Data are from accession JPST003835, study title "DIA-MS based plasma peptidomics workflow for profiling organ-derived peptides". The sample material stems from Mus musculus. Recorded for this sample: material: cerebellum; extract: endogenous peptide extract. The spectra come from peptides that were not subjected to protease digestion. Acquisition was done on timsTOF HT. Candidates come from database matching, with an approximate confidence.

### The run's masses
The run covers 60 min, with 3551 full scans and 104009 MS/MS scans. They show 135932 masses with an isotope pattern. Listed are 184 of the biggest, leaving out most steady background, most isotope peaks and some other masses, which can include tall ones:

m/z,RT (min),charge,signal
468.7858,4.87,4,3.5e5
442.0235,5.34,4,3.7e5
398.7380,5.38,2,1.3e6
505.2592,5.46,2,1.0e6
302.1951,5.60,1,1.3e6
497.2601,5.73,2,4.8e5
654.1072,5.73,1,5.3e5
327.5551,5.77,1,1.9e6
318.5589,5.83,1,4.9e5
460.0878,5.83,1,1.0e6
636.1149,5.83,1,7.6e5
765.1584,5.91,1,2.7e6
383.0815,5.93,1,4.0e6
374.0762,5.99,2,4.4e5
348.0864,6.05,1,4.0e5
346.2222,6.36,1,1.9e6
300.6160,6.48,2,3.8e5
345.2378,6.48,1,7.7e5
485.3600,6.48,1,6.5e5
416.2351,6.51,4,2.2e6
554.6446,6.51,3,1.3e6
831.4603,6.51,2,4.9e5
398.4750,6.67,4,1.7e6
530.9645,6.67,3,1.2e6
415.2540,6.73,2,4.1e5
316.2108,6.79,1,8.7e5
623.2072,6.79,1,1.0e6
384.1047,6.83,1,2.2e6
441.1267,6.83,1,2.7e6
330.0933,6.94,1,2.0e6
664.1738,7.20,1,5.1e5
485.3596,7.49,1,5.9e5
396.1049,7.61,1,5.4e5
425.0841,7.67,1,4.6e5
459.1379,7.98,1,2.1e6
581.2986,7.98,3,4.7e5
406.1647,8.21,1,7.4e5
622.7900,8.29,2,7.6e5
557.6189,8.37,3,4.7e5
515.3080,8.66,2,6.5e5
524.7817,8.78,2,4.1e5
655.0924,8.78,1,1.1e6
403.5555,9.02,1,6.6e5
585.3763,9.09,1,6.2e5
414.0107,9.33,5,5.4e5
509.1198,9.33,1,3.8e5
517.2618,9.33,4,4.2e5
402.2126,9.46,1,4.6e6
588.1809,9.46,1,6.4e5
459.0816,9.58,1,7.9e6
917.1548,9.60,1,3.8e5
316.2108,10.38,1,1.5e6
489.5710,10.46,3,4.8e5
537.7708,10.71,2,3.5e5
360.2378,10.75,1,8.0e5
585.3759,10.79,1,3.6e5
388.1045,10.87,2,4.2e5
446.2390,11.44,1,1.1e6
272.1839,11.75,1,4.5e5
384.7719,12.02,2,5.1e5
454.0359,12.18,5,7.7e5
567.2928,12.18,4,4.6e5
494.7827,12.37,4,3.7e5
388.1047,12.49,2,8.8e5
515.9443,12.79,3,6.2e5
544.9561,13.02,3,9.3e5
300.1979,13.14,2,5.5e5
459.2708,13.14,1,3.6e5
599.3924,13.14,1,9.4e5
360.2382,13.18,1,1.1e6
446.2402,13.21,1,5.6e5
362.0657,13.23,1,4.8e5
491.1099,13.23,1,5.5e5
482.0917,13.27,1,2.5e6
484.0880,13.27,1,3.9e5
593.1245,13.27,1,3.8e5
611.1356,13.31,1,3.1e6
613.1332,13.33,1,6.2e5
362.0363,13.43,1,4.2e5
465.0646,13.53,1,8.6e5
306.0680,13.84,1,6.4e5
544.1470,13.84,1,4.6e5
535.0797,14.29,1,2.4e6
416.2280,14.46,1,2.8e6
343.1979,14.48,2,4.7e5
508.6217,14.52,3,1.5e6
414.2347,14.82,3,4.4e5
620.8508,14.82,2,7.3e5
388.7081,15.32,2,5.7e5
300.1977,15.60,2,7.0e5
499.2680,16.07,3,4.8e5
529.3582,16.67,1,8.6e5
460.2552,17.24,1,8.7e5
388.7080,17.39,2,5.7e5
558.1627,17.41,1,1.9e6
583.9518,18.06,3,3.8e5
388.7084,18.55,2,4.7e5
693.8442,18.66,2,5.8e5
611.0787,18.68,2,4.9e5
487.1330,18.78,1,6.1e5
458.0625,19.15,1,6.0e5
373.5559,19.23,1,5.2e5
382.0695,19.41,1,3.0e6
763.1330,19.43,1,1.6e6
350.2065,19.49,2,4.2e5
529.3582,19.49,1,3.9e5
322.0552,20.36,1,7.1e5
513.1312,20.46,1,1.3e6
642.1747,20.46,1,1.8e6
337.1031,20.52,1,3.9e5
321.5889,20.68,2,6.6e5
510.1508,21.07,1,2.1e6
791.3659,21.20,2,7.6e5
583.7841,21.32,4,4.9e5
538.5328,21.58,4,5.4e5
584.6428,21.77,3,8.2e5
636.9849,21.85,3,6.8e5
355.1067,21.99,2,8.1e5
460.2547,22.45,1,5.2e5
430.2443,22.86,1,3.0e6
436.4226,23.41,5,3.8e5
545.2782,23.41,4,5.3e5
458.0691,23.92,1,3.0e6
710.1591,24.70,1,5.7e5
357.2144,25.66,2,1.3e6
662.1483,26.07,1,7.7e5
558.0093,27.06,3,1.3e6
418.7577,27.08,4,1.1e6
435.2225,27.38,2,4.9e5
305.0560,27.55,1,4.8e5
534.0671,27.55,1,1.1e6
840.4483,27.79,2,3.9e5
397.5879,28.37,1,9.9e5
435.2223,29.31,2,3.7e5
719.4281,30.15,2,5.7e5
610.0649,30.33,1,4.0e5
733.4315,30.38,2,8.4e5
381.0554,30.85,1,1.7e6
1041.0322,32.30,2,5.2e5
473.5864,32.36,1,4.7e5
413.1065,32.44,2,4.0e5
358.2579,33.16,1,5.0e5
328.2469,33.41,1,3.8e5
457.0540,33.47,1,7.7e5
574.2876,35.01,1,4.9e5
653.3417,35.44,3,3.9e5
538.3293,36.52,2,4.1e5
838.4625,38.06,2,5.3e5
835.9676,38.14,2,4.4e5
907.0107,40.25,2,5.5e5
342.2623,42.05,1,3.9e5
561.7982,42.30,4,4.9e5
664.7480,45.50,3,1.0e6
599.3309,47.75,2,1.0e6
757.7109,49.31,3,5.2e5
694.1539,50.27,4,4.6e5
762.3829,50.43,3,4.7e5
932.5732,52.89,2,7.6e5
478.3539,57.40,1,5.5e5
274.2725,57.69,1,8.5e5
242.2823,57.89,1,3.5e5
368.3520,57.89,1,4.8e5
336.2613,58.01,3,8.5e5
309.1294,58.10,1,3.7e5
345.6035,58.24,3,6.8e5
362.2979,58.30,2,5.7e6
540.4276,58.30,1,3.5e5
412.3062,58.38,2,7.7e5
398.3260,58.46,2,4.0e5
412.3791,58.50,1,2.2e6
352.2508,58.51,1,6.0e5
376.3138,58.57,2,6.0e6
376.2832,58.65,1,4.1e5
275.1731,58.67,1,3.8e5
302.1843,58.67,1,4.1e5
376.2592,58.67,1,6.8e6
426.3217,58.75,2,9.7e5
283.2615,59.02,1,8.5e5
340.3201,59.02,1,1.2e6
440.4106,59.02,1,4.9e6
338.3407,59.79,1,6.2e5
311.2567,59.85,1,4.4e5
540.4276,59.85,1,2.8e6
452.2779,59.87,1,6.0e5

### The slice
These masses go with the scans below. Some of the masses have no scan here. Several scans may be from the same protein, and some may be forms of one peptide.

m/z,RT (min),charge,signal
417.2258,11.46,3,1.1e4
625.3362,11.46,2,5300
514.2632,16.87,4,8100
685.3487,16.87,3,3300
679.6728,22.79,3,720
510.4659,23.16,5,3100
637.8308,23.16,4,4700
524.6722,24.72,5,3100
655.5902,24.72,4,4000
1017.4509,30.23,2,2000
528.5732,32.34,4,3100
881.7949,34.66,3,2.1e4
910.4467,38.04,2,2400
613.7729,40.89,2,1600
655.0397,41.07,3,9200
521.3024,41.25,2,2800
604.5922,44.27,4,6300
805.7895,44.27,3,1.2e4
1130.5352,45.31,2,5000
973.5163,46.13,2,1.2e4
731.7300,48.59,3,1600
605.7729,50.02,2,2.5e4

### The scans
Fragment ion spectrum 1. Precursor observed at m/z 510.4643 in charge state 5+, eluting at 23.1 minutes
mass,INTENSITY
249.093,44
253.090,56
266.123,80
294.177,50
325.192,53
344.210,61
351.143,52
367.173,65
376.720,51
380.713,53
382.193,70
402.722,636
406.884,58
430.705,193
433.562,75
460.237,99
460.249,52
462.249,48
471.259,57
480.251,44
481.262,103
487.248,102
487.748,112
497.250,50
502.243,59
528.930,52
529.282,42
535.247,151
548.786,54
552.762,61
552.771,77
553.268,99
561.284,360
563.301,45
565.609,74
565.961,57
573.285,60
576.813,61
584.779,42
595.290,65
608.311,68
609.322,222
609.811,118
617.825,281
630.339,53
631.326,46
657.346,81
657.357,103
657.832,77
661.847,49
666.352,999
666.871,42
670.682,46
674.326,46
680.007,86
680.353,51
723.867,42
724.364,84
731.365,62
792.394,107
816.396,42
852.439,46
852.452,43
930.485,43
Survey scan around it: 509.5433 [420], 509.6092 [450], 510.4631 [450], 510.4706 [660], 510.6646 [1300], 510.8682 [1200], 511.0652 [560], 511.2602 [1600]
Fragment annotation:
- 367.173: int(HQT)
- 382.193: int(MLH)
- 402.722: y7++
- 460.237: y8++
- 471.259: int(QTIQ)
- 502.243: y9-NH3++
- 535.247: y5
- 552.771: y10-NH3++
- 553.268: y10-NH3++ isotope
- 561.284: y10++
- 617.825: y11++
- 657.346: y12-H2O++
- 657.832: b11++
- 666.352: y12++
- 674.326: y6-NH3
- 723.867: y13++
- 792.394: y14++
First choice: LMLHQTIQHDPLTTDLRSSADR [highly likely]
From: CXXC-type zinc finger protein 1 (Cxxc1, Q9CWW7)

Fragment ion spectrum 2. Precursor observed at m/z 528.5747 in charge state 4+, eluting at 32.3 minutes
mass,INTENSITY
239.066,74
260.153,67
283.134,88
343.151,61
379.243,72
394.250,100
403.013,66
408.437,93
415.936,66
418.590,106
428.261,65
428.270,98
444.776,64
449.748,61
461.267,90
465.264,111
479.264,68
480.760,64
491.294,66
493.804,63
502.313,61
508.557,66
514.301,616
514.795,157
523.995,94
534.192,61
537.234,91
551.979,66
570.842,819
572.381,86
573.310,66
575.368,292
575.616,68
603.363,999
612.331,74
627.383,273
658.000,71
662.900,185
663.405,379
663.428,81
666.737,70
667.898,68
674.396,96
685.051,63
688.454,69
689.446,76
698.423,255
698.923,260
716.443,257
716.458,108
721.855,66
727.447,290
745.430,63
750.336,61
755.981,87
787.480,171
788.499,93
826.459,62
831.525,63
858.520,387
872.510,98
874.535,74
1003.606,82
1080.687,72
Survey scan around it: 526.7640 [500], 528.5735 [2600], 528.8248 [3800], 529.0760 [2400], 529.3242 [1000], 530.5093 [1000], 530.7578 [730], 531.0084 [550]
Fragment annotation:
- 379.243: y3-H2O
- 394.250: b7++
- 418.590: y11+++
- 428.270: y7++
- 514.301: y9++
- 570.842: y10++
- 575.368: a5
- 603.363: b5
- 627.383: y11++
- 662.900: y12++
- 666.737: y18+++
- 688.454: a6
- 698.423: y13++
- 698.923: y13++ isotope
- 716.443: b6
- 727.447: y6
- 787.480: b7
- 858.520: b8
First choice: LRYGLLAAILGDKTTKKLH [almost certain]
From: NADH dehydrogenase [ubiquinone] 1 alpha subcomplex subunit 10, mitochondrial (Ndufa10, Q99LC3)

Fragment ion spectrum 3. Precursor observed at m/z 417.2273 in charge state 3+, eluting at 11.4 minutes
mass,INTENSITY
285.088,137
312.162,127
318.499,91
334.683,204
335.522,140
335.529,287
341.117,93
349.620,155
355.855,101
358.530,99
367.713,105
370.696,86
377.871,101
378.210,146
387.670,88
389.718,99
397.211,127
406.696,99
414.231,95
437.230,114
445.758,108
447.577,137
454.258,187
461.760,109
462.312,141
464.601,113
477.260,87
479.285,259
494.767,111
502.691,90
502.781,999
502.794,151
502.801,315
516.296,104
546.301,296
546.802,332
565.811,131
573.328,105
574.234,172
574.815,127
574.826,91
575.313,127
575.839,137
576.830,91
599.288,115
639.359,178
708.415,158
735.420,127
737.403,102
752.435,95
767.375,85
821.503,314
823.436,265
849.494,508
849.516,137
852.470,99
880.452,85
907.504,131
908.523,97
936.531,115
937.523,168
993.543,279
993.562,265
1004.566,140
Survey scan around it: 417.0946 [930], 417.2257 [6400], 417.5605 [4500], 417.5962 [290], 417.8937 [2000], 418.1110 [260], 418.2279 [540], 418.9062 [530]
Fragment annotation:
- 454.258: y8++
- 502.781: y9++
- 546.301: y10++
- 546.802: y10++ isotope
- 565.811: y11-H2O++
- 574.815: y11++
- 575.313: y11++ isotope
- 907.504: y8
- 1004.566: y9
First choice: TGSPNSRPALLH [highly likely]
From: Solute carrier family 12 member 2 (Slc12a2, P55012)

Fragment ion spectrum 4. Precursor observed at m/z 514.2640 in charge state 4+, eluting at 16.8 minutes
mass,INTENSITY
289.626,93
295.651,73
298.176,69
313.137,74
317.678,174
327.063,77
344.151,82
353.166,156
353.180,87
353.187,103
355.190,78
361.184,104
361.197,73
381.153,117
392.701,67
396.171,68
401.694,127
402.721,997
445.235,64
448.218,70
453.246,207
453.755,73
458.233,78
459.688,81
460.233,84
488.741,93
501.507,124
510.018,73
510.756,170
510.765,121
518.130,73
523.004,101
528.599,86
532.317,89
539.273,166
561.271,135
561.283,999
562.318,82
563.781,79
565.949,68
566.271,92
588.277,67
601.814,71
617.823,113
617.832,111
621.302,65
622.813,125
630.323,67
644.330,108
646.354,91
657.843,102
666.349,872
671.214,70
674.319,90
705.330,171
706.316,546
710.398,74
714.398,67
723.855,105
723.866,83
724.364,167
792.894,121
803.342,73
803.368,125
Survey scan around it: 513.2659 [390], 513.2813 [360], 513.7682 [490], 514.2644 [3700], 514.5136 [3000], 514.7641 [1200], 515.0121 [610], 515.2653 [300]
Compared with scan 1, this peptide measures about 494.26 Da lighter. Recurring here: scan 1's y7++, y8++, y10++, y11++, y12++ and y13++.
Fragment annotation:
- 344.151: y3-NH3
- 353.166: b6-H2O++
- 361.184: y3
- 381.153: int(QHD)
- 401.694: b7-H2O++
- 402.721: y7++
- 448.218: y4
- 453.246: b4-H2O
- 458.233: b8-H2O++
- 460.233: y8++
- 510.756: y9++
- 528.599: y14+++
- 561.283: y10++
- 617.823: y11++
- 657.843: y12-NH3++
- 666.349: y12++
- 674.319: y6-NH3
- 705.330: b6-H2O
- 706.316: b6-NH3
- 723.866: y13++
- 803.368: b7-NH3
First choice: QTIQHDPLTTDLRSSADR [almost certain]
From: CXXC-type zinc finger protein 1 (Cxxc1, Q9CWW7)

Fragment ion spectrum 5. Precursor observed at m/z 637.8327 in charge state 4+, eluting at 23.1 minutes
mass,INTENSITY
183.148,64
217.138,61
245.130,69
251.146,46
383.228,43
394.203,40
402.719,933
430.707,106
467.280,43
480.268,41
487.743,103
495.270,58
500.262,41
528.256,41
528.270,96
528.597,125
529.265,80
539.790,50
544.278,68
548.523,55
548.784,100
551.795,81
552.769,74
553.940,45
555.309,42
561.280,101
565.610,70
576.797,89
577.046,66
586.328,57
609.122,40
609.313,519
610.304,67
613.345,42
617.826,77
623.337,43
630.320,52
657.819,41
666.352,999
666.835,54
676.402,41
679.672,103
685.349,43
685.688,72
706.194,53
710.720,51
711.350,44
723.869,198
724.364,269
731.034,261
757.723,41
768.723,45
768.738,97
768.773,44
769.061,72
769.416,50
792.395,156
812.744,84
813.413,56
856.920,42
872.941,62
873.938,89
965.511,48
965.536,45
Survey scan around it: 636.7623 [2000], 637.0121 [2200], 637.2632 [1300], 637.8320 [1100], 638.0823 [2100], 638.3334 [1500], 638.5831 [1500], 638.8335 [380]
Same neutral mass as scan 1, at another charge and at about the same time. The peaks in common include scan 1's y7++, y10++, y11++, y12++, y13++ and y14++.
Fragment annotation:
- 217.138: a2
- 245.130: b2
- 394.203: y7-NH3++
- 402.719: y7++
- 467.280: a4
- 495.270: b4
- 528.270: int(PLTTD)
- 528.597: y14+++
- 551.795: b9++
- 552.769: y10-NH3++
- 561.280: y10++
- 576.797: y20++++
- 577.046: y20++++ isotope
- 609.313: b10++
- 617.826: y11++
- 623.337: b5
- 666.352: y12++
- 685.349: y18+++
- 685.688: y18+++ isotope
- 723.869: y13++
- 724.364: y13++ isotope
- 731.034: y19+++
- 768.723: y20+++
- 769.061: y20+++ isotope
- 792.395: y14++
- 872.941: b15++
- 965.536: b8
First choice: LMLHQTIQHDPLTTDLRSSADR [highly likely]
From: CXXC-type zinc finger protein 1 (Cxxc1, Q9CWW7)

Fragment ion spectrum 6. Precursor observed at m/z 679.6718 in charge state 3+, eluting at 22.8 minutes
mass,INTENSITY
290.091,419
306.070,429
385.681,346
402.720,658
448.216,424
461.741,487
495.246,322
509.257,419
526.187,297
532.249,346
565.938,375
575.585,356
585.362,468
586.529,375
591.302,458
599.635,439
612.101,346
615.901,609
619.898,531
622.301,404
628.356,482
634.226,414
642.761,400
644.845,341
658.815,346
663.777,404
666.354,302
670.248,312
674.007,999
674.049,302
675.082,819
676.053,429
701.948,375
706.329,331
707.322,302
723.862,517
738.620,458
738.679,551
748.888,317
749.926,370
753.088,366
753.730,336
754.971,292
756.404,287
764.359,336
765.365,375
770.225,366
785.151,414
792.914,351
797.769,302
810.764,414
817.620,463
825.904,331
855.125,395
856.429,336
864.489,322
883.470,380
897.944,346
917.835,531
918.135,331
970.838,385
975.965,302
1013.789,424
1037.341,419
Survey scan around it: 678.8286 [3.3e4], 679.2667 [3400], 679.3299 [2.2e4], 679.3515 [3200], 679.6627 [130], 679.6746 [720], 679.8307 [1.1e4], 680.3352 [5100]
Against scan 4, this peptide measures about 17.03 Da lighter. The peaks in common include scan 4's y4, y7++, y12++ and y13++.
Fragment annotation:
- 402.720: y7++
- 448.216: y4
- 509.257: b9++
- 591.302: b5
- 666.354: y12++
- 674.007: prec-NH3+++
- 706.329: b6
- 723.862: y13++
- 856.429: y15++
First choice: [-17.0265]-QTIQHDPLTTDLRSSADR [highly likely]
From: CXXC-type zinc finger protein 1 (Cxxc1, Q9CWW7)

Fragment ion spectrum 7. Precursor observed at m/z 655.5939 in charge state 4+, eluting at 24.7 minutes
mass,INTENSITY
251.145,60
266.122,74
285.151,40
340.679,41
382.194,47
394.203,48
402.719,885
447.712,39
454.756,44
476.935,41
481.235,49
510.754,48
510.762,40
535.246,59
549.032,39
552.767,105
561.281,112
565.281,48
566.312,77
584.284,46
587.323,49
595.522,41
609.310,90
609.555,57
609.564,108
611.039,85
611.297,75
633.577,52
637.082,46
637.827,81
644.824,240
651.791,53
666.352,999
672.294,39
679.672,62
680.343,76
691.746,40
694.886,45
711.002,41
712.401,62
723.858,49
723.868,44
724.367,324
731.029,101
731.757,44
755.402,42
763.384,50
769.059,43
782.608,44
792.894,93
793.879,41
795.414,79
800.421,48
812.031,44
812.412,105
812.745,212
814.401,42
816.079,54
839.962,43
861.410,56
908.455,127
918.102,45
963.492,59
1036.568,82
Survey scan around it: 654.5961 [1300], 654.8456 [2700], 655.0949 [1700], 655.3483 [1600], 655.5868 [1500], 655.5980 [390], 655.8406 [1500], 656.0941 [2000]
Relative to scan 5, this peptide measures about 71.04 Da heavier. Recurring here: scan 5's y7++, y10++, y12++, y13++ and y19+++. Moved by the same mass, divided by the ion's charge: that scan's b4 to 566.312 (b5 here), b8 to 1036.568 (b9 here), b9++ to 587.323 (b10++ here), b10++ to 644.824 (b11++ here), b15++ to 908.455 (b16++ here).
Fragment annotation:
- 394.203: y7-NH3++
- 402.719: y7++
- 454.756: b8++
- 510.754: y9++
- 535.246: y5
- 552.767: y10-NH3++
- 561.281: y10++
- 566.312: b5
- 587.323: b10++
- 609.310: y11-NH3++
- 609.555: y21++++
- 637.827: y22++++
- 644.824: b11++
- 666.352: y12++
- 723.858: y13++
- 731.029: y19+++
- 795.414: b7
- 800.421: b14++
- 812.412: y21+++
- 812.745: y21+++ isotope
- 908.455: b16++
- 963.492: y17++
- 1036.568: b9
First choice: ALMLHQTIQHDPLTTDLRSSADR [almost certain]
From: CXXC-type zinc finger protein 1 (Cxxc1, Q9CWW7)

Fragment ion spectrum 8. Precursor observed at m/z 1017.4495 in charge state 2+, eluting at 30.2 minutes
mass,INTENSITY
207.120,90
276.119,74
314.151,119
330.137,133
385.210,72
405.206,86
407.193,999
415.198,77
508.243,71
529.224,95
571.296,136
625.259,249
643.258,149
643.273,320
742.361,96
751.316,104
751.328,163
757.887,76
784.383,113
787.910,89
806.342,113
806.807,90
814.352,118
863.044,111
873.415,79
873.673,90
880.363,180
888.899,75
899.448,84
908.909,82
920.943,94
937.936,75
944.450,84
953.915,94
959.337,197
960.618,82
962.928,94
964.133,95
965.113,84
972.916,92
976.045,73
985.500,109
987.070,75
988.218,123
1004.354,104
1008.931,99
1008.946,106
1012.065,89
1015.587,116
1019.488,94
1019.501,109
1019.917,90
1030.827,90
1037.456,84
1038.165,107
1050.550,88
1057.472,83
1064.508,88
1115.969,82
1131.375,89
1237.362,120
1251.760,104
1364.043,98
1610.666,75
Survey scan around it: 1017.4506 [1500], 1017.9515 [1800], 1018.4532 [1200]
Fragment annotation:
- 330.137: b3
- 407.193: y4
- 508.243: y5
- 625.259: b6-H2O
- 643.273: b6
- 751.328: y7
- 880.363: y8
- 1008.931: prec-NH3++
- 1037.456: b10-H2O
- 1610.666: b15-NH3
First choice: NSQPDTPTDVVEENTPSFG [highly likely]
From: Tachykinin-3 (Tac3, P55099)

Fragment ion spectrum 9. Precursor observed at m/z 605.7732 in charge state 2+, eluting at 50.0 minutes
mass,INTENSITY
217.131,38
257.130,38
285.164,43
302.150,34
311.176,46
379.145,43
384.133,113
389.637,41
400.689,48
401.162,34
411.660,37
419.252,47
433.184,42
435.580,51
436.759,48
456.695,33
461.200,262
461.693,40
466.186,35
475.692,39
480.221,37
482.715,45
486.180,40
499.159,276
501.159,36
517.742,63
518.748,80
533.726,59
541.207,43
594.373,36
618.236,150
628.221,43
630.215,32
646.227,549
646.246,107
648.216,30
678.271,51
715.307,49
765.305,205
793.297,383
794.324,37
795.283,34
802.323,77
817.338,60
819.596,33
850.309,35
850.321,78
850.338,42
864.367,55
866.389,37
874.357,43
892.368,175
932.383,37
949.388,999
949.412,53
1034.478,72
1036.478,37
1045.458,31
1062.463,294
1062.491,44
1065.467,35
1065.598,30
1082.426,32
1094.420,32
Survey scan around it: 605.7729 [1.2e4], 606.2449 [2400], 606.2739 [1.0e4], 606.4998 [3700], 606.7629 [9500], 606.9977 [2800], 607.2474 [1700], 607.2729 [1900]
Fragment annotation:
- 384.133: b3
- 466.186: b8-H2O++
- 499.159: b4
- 618.236: a5
- 628.221: b5-H2O
- 646.227: b5
- 765.305: a6
- 793.297: b6
- 864.367: a7
- 874.357: b7-H2O
- 892.368: b7
- 949.388: b8
- 1034.478: a9
- 1062.463: b9
First choice: DMHDFFVGLM-[-0.9840] [almost certain]
From: Tachykinin-3 (Tac3, P55099)

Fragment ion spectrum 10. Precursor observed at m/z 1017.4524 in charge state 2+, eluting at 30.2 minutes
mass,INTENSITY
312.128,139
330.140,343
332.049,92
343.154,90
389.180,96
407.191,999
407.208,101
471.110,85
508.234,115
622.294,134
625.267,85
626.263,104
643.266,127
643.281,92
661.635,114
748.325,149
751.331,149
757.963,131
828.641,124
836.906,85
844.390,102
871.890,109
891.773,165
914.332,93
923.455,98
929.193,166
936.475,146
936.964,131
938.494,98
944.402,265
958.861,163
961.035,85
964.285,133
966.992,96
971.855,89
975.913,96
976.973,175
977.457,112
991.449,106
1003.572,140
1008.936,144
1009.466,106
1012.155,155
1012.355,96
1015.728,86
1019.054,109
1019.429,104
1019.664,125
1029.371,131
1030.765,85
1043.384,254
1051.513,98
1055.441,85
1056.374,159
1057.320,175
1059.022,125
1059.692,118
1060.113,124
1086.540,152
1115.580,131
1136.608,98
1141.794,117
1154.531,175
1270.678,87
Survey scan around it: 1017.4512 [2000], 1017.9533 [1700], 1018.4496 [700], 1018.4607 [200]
Same precursor as scan 8 and at about the same time. Shared peaks include scan 8's b3, b6, y4, y5 and y7.
Fragment annotation:
- 312.128: b3-H2O
- 330.140: b3
- 389.180: y4-H2O
- 407.191: y4
- 508.234: y5
- 625.267: b6-H2O
- 643.266: b6
- 751.331: y7
- 1008.936: prec-NH3++
- 1154.531: b11
First choice: NSQPDTPTDVVEENTPSFG [highly likely]
From: Tachykinin-3 (Tac3, P55099)

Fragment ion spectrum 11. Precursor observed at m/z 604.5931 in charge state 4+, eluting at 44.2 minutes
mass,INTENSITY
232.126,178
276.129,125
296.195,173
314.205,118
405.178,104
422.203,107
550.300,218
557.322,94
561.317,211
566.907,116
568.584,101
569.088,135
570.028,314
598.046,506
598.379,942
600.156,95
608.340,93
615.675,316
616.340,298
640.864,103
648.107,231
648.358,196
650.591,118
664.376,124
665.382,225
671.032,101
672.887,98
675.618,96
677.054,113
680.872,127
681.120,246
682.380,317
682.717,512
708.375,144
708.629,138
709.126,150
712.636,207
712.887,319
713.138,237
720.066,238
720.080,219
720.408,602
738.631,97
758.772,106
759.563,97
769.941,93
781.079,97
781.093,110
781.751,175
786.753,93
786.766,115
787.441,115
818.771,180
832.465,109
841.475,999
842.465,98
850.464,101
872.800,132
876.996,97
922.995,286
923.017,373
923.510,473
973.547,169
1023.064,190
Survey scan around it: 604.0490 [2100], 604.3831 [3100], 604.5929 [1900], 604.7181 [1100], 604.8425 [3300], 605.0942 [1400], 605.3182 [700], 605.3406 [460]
Fragment annotation:
- 296.195: int(SII-H2O)
- 314.205: int(SII)
- 405.178: y3-NH3
- 422.203: y3
- 550.300: y4
- 561.317: y13+++
- 615.675: y14+++
- 664.376: y10++
- 665.382: b17+++
- 682.380: y16+++
- 682.717: y16+++ isotope
- 720.080: y17+++
- 786.766: y19+++
- 832.465: y13-H2O++
- 841.475: y13++
- 876.996: b15++
- 923.017: y14++
- 923.510: y14++ isotope
- 1023.064: y16++
First choice: GSIITVYPKEIRTFFIKFQQ [highly likely]
From: Epididymis-specific alpha-mannosidase (Man2b2, O54782)

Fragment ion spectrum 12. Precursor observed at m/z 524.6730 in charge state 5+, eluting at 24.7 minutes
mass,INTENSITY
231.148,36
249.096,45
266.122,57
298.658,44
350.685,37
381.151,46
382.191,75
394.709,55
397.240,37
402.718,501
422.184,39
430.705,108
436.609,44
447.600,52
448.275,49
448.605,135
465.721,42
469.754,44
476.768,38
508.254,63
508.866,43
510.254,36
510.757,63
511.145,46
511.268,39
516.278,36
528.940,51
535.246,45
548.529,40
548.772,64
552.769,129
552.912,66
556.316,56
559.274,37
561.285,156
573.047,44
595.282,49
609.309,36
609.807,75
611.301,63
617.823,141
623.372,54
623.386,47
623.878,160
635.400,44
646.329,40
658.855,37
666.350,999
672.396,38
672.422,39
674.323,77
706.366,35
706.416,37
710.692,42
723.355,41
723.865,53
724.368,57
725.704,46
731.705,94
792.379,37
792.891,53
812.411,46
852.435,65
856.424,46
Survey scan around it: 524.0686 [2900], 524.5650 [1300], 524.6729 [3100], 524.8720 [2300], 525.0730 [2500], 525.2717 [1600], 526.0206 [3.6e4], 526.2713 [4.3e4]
Same neutral mass as scan 7, at another charge and at about the same time. Recurring here: that scan's y5, y7++, y9++, y10++, y12++, y13++ and y21+++.
Fragment annotation:
- 381.151: int(QHD)
- 382.191: int(MLH)
- 402.718: y7++
- 510.757: y9++
- 535.246: y5
- 552.769: y10-NH3++
- 561.285: y10++
- 609.309: y11-NH3++
- 617.823: y11++
- 666.350: y12++
- 674.323: y6-NH3
- 723.865: y13++
- 724.368: y13++ isotope
- 812.411: y21+++
- 856.424: y15++
First choice: ALMLHQTIQHDPLTTDLRSSADR [highly likely]
From: CXXC-type zinc finger protein 1 (Cxxc1, Q9CWW7)

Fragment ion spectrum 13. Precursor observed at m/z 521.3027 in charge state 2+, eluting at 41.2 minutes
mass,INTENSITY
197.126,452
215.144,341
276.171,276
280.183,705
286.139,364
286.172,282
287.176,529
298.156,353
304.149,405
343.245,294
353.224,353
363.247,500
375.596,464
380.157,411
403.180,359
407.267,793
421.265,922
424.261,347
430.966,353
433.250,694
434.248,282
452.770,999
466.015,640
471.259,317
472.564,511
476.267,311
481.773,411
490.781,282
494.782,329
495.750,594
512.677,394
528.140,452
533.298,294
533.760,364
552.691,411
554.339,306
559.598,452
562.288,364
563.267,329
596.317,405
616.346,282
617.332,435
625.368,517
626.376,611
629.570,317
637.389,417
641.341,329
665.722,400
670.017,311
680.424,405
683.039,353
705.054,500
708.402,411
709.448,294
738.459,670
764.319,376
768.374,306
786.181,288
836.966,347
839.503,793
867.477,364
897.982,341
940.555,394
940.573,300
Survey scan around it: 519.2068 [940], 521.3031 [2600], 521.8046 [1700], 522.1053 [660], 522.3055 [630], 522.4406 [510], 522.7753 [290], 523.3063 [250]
Fragment annotation:
- 286.139: b3-H2O
- 304.149: b3
- 407.267: y3
- 554.339: y4
- 617.332: b6-H2O
- 625.368: y5
- 738.459: y6
- 839.503: y7
- 940.555: y8
First choice: TTTLAFKFL [almost certain]
From: Proteasome subunit beta type-5 (Psmb5, O55234)

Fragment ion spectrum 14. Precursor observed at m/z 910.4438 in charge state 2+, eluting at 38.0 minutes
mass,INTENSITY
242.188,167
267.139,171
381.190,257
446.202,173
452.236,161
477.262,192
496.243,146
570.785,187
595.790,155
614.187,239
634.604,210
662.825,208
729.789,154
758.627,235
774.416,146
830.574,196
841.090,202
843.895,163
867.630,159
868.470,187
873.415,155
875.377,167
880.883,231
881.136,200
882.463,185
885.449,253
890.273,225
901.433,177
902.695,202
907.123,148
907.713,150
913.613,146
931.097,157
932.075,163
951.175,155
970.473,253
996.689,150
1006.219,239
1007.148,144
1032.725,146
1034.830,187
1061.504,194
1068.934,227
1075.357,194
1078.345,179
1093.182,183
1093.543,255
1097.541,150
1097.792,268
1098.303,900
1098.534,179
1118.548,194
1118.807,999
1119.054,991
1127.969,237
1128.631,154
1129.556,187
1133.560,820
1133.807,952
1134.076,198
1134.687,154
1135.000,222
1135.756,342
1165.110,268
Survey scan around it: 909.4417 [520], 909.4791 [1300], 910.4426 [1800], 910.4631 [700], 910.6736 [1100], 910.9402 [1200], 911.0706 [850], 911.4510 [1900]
Fragment annotation:
- 446.202: b4
- 496.243: y4
- 662.825: b12++
- 873.415: b8
- 901.433: prec-H2O++
- 970.473: b9
- 1061.504: y9
First choice: [+42.0106]-AQFGGQKNPPWATQFT [highly likely]
From: Cell division cycle and apoptosis regulator protein 1 (Ccar1, Q8CH18)

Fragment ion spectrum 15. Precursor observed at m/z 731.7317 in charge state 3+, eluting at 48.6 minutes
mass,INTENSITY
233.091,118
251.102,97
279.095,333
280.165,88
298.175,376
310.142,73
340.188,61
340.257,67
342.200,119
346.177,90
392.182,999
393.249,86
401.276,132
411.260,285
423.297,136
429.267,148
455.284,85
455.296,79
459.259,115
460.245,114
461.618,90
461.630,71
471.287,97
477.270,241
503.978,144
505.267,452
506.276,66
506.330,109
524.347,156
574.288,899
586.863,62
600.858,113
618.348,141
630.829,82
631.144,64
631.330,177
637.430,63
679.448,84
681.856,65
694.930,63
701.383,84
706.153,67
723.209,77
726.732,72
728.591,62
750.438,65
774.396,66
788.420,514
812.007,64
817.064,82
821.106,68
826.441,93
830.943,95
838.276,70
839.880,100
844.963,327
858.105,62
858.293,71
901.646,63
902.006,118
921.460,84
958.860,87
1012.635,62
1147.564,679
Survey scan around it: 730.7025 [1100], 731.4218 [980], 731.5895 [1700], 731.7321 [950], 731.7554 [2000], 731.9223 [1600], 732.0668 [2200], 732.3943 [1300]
Fragment annotation:
- 251.102: a2
- 279.095: b2
- 310.142: y2
- 392.182: b3
- 455.284: int(DLLI)
- 477.270: a4
- 505.267: b4
- 574.288: y9++
- 618.348: b5
- 630.829: y10++
- 788.420: y13++
- 844.963: y14++
- 1147.564: y9
First choice: YDLLILTTIPGLNYRHYQ [highly likely]
From: Epididymis-specific alpha-mannosidase (Man2b2, O54782)

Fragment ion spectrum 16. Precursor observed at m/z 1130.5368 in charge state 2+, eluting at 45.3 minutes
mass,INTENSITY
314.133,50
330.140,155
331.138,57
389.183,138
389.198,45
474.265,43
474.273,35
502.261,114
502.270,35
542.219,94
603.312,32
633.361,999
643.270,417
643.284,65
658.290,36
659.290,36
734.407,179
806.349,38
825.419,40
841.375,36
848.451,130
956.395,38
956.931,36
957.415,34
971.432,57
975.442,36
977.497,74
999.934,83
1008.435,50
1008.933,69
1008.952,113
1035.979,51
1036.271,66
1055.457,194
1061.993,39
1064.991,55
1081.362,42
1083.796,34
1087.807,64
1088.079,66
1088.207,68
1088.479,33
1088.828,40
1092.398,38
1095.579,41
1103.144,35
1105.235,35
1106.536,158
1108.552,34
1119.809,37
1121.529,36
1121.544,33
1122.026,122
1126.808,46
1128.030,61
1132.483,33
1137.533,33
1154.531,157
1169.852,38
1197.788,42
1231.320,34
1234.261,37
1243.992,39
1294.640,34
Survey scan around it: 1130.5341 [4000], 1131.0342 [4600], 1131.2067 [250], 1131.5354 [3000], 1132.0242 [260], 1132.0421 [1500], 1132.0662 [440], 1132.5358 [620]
Against scan 10, this peptide measures about 226.17 Da heavier. Recurring here: scan 10's b3, b6 and b11. Moved by the same mass: that scan's y4 to 633.361 (y6 here), y5 to 734.407 (y7 here), y7 to 977.497 (y9 here).
Fragment annotation:
- 314.133: int(PDT)
- 330.140: b3
- 389.183: int(PSFG)
- 542.219: b5
- 633.361: y6
- 643.270: b6
- 734.407: y7
- 841.375: b8
- 848.451: y8
- 956.395: b9
- 977.497: y9
- 1055.457: b10
- 1106.536: y10
- 1121.529: prec-H2O++
- 1122.026: prec-NH3++
- 1154.531: b11
First choice: NSQPDTPTDVVEENTPSFGIL [almost certain]
From: Tachykinin-3 (Tac3, P55099)

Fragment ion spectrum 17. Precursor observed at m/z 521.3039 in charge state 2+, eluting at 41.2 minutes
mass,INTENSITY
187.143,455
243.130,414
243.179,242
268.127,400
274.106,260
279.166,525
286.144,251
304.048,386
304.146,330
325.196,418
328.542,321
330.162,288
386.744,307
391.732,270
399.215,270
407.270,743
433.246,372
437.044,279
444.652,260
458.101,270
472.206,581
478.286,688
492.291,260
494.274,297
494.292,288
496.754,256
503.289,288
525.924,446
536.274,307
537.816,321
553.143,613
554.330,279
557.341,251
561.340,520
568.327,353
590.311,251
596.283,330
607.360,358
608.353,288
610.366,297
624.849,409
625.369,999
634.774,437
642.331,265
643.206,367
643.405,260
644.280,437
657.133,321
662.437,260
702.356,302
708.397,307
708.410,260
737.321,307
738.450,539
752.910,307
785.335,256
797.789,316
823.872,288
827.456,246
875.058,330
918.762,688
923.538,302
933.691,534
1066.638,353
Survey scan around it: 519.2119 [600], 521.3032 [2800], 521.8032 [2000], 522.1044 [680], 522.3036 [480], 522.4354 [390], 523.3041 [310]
The same precursor as scan 13 and at about the same time. The peaks in common include that scan's b3, y3, y4, y5 and y6.
Fragment annotation:
- 279.166: y2
- 286.144: b3-H2O
- 304.146: b3
- 399.215: b4-H2O
- 407.270: y3
- 554.330: y4
- 608.353: y5-NH3
- 625.369: y5
- 738.450: y6
- 923.538: y8-NH3
First choice: TTTLAFKFL [almost certain]
From: Proteasome subunit beta type-5 (Psmb5, O55234)

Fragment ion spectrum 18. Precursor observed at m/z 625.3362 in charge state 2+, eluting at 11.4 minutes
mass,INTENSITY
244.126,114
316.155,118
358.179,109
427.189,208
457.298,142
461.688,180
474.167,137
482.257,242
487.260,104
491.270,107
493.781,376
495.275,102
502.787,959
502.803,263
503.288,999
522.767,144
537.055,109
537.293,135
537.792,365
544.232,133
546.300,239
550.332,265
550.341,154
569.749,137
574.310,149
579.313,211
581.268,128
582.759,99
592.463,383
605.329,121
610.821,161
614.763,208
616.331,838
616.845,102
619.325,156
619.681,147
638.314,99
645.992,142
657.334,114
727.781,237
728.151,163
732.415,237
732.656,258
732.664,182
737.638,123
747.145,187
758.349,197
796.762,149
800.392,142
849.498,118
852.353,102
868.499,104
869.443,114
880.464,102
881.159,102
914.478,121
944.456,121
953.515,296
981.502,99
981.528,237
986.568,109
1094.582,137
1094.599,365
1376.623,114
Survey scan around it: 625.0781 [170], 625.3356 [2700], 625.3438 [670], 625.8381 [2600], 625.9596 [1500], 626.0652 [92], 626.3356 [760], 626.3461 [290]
Fragment annotation:
- 482.257: b10-H2O++
- 493.781: y9-H2O++
- 502.787: y9++
- 503.288: y9++ isotope
- 537.293: y10-H2O++
- 537.792: y10-NH3++
- 544.232: b6
- 546.300: y10++
- 550.332: y5
- 616.331: prec-H2O++
- 953.515: a10
- 981.502: b10
- 986.568: y9-H2O
- 1094.599: b11
First choice: TGSPNSRPALLH [almost certain]
From: Solute carrier family 12 member 2 (Slc12a2, P55012)

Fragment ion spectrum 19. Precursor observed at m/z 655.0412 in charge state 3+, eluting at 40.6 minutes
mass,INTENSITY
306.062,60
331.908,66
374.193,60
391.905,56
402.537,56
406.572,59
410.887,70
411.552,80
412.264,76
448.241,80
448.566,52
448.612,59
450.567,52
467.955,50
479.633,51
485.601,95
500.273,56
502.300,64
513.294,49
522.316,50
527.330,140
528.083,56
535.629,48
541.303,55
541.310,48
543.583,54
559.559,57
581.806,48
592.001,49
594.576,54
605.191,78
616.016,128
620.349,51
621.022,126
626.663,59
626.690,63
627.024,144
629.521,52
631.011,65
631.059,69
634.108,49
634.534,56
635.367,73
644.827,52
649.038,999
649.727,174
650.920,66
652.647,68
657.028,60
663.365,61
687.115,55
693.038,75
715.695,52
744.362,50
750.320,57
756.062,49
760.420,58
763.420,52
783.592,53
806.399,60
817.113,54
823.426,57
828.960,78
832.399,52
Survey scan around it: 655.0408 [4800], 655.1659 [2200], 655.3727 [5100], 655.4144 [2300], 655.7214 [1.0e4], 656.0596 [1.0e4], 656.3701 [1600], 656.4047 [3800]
Fragment annotation: no assignments
First choice: no reliable match

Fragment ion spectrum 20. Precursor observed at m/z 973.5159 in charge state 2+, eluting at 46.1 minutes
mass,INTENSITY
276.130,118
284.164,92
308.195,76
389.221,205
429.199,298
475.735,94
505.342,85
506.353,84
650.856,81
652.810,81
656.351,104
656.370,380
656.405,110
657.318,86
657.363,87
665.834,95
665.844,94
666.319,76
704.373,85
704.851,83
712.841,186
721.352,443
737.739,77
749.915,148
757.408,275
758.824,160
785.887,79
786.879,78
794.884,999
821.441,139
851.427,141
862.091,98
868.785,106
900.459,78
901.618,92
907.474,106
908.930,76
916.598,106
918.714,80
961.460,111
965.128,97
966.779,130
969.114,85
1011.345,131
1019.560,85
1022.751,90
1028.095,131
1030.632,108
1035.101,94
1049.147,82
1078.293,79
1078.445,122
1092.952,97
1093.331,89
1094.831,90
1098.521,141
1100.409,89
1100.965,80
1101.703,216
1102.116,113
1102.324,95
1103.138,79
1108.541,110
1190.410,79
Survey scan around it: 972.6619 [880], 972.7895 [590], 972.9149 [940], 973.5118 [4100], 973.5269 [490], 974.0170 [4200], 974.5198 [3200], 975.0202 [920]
Fragment annotation:
- 389.221: int(QFL)
- 429.199: b4
- 505.342: y4
- 656.370: b6
- 657.318: b12++
- 712.841: b13-NH3++
- 721.352: b13++
- 757.408: b7
- 785.887: b14-H2O++
- 794.884: b14++
- 851.427: b15++
First choice: [+42.0106]-SAEVKVTGQNQEQFLLL [highly likely]
From: COP9 signalosome complex subunit 7a (Cops7a, Q9CZ04)

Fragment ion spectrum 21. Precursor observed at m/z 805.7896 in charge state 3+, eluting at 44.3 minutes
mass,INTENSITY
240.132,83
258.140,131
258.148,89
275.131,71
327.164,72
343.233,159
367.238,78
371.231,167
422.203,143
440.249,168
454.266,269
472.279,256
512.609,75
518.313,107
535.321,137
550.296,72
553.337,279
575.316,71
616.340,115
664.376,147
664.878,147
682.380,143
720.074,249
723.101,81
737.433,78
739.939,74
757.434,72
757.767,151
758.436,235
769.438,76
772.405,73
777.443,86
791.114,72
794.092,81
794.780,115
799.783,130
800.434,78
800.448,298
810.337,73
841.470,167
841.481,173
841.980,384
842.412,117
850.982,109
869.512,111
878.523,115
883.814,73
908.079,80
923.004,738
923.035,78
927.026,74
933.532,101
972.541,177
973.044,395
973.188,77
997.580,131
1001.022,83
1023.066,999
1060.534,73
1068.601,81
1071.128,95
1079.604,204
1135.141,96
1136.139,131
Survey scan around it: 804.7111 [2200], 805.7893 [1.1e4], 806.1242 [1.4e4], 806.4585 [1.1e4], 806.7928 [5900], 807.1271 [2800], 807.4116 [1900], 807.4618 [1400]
The same neutral mass as scan 11, at another charge and at about the same time. Recurring here: that scan's y3, y4, y10++, y13++, y14++, y16++ and y17+++.
Fragment annotation:
- 240.132: b3-H2O
- 258.148: b3
- 275.131: y2
- 343.233: a4
- 371.231: b4
- 422.203: y3
- 454.266: b5-H2O
- 472.279: b5
- 550.296: y4
- 553.337: b6-H2O
- 664.376: y10++
- 664.878: y10++ isotope
- 720.074: y17+++
- 757.767: y18+++
- 799.783: prec-H2O+++
- 841.470: y13++
- 923.004: y14++
- 933.532: b16++
- 972.541: y15++
- 973.044: y15++ isotope
- 997.580: b17++
- 1023.066: y16++
- 1071.128: b18++
- 1079.604: y17++
- 1135.141: b19++
- 1136.139: y18++
First choice: GSIITVYPKEIRTFFIKFQQ [almost certain]
From: Epididymis-specific alpha-mannosidase (Man2b2, O54782)

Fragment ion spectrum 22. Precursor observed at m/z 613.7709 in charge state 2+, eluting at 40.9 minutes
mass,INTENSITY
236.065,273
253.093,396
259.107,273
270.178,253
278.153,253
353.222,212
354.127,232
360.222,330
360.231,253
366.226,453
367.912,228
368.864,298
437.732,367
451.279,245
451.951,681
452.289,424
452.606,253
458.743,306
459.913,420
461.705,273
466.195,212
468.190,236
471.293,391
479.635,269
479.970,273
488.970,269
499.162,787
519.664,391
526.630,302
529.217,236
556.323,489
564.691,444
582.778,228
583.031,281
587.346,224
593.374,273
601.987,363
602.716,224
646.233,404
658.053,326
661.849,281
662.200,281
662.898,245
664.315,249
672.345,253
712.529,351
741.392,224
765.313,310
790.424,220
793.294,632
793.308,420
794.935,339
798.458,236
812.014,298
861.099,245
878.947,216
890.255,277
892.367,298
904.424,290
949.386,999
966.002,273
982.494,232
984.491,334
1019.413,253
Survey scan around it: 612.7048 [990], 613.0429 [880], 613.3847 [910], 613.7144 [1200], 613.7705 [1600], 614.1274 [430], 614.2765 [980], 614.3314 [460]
Relative to scan 9, the neutral mass is about 16.00 Da heavier. The peaks in common include scan 9's b4, b5, b6, b7 and b8.
Fragment annotation:
- 278.153: y2
- 466.195: b8-H2O++
- 499.162: b4
- 646.233: b5
- 793.294: b6
- 892.367: b7
- 949.386: b8
First choice: DMHDFFVGLM[+15.9949]-[-0.9840] [almost certain]
From: Tachykinin-3 (Tac3, P55099)

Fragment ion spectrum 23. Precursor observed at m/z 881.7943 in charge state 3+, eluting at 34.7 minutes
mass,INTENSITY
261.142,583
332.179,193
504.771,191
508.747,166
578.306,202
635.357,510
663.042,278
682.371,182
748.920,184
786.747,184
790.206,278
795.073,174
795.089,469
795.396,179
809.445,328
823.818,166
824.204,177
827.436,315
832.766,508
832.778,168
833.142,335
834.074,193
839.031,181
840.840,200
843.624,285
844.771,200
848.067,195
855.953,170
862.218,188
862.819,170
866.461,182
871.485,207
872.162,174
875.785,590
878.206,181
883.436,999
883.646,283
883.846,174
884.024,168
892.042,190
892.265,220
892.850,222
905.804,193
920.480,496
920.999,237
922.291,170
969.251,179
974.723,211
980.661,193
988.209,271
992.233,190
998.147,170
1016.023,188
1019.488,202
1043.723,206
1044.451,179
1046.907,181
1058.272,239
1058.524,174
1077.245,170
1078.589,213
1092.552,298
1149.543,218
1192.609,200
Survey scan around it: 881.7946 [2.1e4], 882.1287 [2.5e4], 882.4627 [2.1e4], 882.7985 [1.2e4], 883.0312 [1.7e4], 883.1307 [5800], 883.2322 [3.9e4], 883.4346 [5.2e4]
Fragment annotation:
- 261.142: y2
- 332.179: y3
- 504.771: b9++
- 508.747: y9-H2O++
- 578.306: b10++
- 855.953: b16++
- 875.785: prec-H2O+++
- 920.480: b17++
- 1016.023: y19++
- 1092.552: b20++
First choice: [+42.0106]-VEADRPGKLFIGGLNTETNEKALE [highly likely]
From: RNA-binding motif protein, X chromosome (Rbmx, Q9WV02) (or a close relative)

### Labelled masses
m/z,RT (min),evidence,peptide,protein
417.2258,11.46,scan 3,TGSPNSRPALLH,Slc12a2
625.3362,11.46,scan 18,TGSPNSRPALLH,Slc12a2
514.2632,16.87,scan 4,QTIQHDPLTTDLRSSADR,Cxxc1
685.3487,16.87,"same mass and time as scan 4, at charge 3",QTIQHDPLTTDLRSSADR,Cxxc1
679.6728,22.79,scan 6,[-17.0265]-QTIQHDPLTTDLRSSADR,Cxxc1
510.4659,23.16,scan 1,LMLHQTIQHDPLTTDLRSSADR,Cxxc1
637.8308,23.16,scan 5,LMLHQTIQHDPLTTDLRSSADR,Cxxc1
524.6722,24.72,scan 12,ALMLHQTIQHDPLTTDLRSSADR,Cxxc1
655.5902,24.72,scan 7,ALMLHQTIQHDPLTTDLRSSADR,Cxxc1
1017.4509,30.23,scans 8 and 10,NSQPDTPTDVVEENTPSFG,Tac3
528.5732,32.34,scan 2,LRYGLLAAILGDKTTKKLH,Ndufa10
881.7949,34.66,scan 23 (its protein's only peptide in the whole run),[+42.0106]-VEADRPGKLFIGGLNTETNEKALE,Rbmx (or a close relative) (rests on one peptide)
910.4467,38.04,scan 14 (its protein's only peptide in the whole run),[+42.0106]-AQFGGQKNPPWATQFT,Ccar1 (rests on one peptide)
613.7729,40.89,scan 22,DMHDFFVGLM[+15.9949]-[-0.9840],Tac3
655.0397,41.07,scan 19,unassigned,-
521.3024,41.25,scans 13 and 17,TTTLAFKFL,Psmb5
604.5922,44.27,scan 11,GSIITVYPKEIRTFFIKFQQ,Man2b2
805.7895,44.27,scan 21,GSIITVYPKEIRTFFIKFQQ,Man2b2
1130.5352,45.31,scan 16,NSQPDTPTDVVEENTPSFGIL,Tac3
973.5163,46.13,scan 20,[+42.0106]-SAEVKVTGQNQEQFLLL,Cops7a
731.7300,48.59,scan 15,YDLLILTTIPGLNYRHYQ,Man2b2
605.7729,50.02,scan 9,DMHDFFVGLM-[-0.9840],Tac3

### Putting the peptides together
- Scans 1, 4, 5, 6, 7 and 12: 3 peptides of CXXC-type zinc finger protein 1 (Cxxc1, Q9CWW7). These scans cover residues 638-660 of its 660 residues.
- Scans 8, 9, 10, 16 and 22: 3 peptides of Tachykinin-3 (Tac3, P55099). These scans cover residues 82-91 and 95-115 of its 116 residues.
- Scans 11, 15 and 21: 2 peptides of Epididymis-specific alpha-mannosidase (Man2b2, O54782). These scans cover residues 536-553 and 999-1018 of its 1018 residues.